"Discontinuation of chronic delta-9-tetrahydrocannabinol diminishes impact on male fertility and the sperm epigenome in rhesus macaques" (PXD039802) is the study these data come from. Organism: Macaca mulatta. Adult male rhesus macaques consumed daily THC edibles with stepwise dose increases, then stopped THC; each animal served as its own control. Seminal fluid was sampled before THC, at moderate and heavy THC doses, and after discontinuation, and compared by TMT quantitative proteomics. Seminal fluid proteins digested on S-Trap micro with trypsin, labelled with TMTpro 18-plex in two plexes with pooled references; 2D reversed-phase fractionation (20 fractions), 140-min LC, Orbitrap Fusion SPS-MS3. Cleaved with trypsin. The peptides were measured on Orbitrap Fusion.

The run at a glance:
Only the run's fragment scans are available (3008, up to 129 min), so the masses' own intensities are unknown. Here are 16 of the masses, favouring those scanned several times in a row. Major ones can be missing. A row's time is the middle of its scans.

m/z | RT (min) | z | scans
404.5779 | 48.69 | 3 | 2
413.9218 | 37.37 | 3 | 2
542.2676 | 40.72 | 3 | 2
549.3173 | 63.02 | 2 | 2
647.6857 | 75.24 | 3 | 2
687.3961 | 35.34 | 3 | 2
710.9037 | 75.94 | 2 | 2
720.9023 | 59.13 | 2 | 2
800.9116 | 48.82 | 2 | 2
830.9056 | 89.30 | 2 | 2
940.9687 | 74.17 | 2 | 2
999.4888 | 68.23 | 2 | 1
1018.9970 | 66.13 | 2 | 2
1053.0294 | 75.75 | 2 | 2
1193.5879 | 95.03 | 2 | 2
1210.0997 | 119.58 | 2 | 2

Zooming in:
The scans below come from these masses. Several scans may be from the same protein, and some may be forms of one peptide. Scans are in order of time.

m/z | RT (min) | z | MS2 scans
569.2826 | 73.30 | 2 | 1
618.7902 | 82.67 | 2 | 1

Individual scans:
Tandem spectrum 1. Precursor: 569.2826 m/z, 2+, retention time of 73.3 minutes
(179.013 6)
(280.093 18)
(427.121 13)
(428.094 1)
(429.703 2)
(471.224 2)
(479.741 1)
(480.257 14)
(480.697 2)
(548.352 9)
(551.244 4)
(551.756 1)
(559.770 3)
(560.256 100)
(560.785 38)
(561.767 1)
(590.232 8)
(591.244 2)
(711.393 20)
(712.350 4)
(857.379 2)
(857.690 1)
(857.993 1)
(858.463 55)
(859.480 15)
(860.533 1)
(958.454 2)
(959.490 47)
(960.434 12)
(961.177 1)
Ions assigned:
mz,ion
280.09,y2 +TC[+57.0215]
590.23,y4 +YF
548.35,b3 +[+304.2071]-GSV
711.39,b4 +Y
858.46,b5 +F
959.49,b6 +T
560.26,prec-H2O++
560.79,prec-NH3++
591.24,y4 iso1
859.48,b5 iso1
Peptide candidates: {"[+304.2071]-GSVYFTC[+57.0215]": 0.95}
Source protein: Epididymal sperm-binding protein 1 (ELSPBP1, D1YSI4)

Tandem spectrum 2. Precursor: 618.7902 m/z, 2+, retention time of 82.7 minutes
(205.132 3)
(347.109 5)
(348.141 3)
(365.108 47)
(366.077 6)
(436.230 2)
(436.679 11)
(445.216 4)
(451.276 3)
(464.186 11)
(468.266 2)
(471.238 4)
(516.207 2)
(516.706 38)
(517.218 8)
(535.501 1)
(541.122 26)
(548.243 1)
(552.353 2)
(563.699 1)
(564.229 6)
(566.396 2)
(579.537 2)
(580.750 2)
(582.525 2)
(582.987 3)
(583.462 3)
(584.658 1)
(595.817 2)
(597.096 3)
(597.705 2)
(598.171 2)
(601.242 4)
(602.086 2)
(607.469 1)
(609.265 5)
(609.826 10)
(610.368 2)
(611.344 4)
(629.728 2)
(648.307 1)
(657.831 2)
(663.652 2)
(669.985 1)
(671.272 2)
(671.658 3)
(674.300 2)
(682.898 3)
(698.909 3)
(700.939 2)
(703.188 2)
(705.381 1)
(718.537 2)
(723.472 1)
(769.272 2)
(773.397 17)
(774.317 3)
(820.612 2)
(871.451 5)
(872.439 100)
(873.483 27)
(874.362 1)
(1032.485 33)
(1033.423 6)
Ions assigned:
mz,ion
365.11,y2 +C[+57.0215]W
464.19,y3 +V
769.27,y6 +M[+15.9949]SA
468.27,b1 +[+304.2071]-Y
773.40,b4 +M[+15.9949]SA
872.44,b5 +V
1032.49,b6 +C[+57.0215]
347.11,y2-H2O
517.22,y4-H2O
Peptide candidates: {"[+304.2071]-YM[+15.9949]SAVC[+57.0215]W": 0.95}
Source protein: Sialate O-acetylesterase (EGK_07044, G7NCV8)

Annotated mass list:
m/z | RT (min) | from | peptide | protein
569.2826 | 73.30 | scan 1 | [+304.2071]-GSVYFTC[+57.0215] | ELSPBP1
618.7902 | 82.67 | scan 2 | [+304.2071]-YM[+15.9949]SAVC[+57.0215]W | Sialate O-acetylesterase (G7NCV8)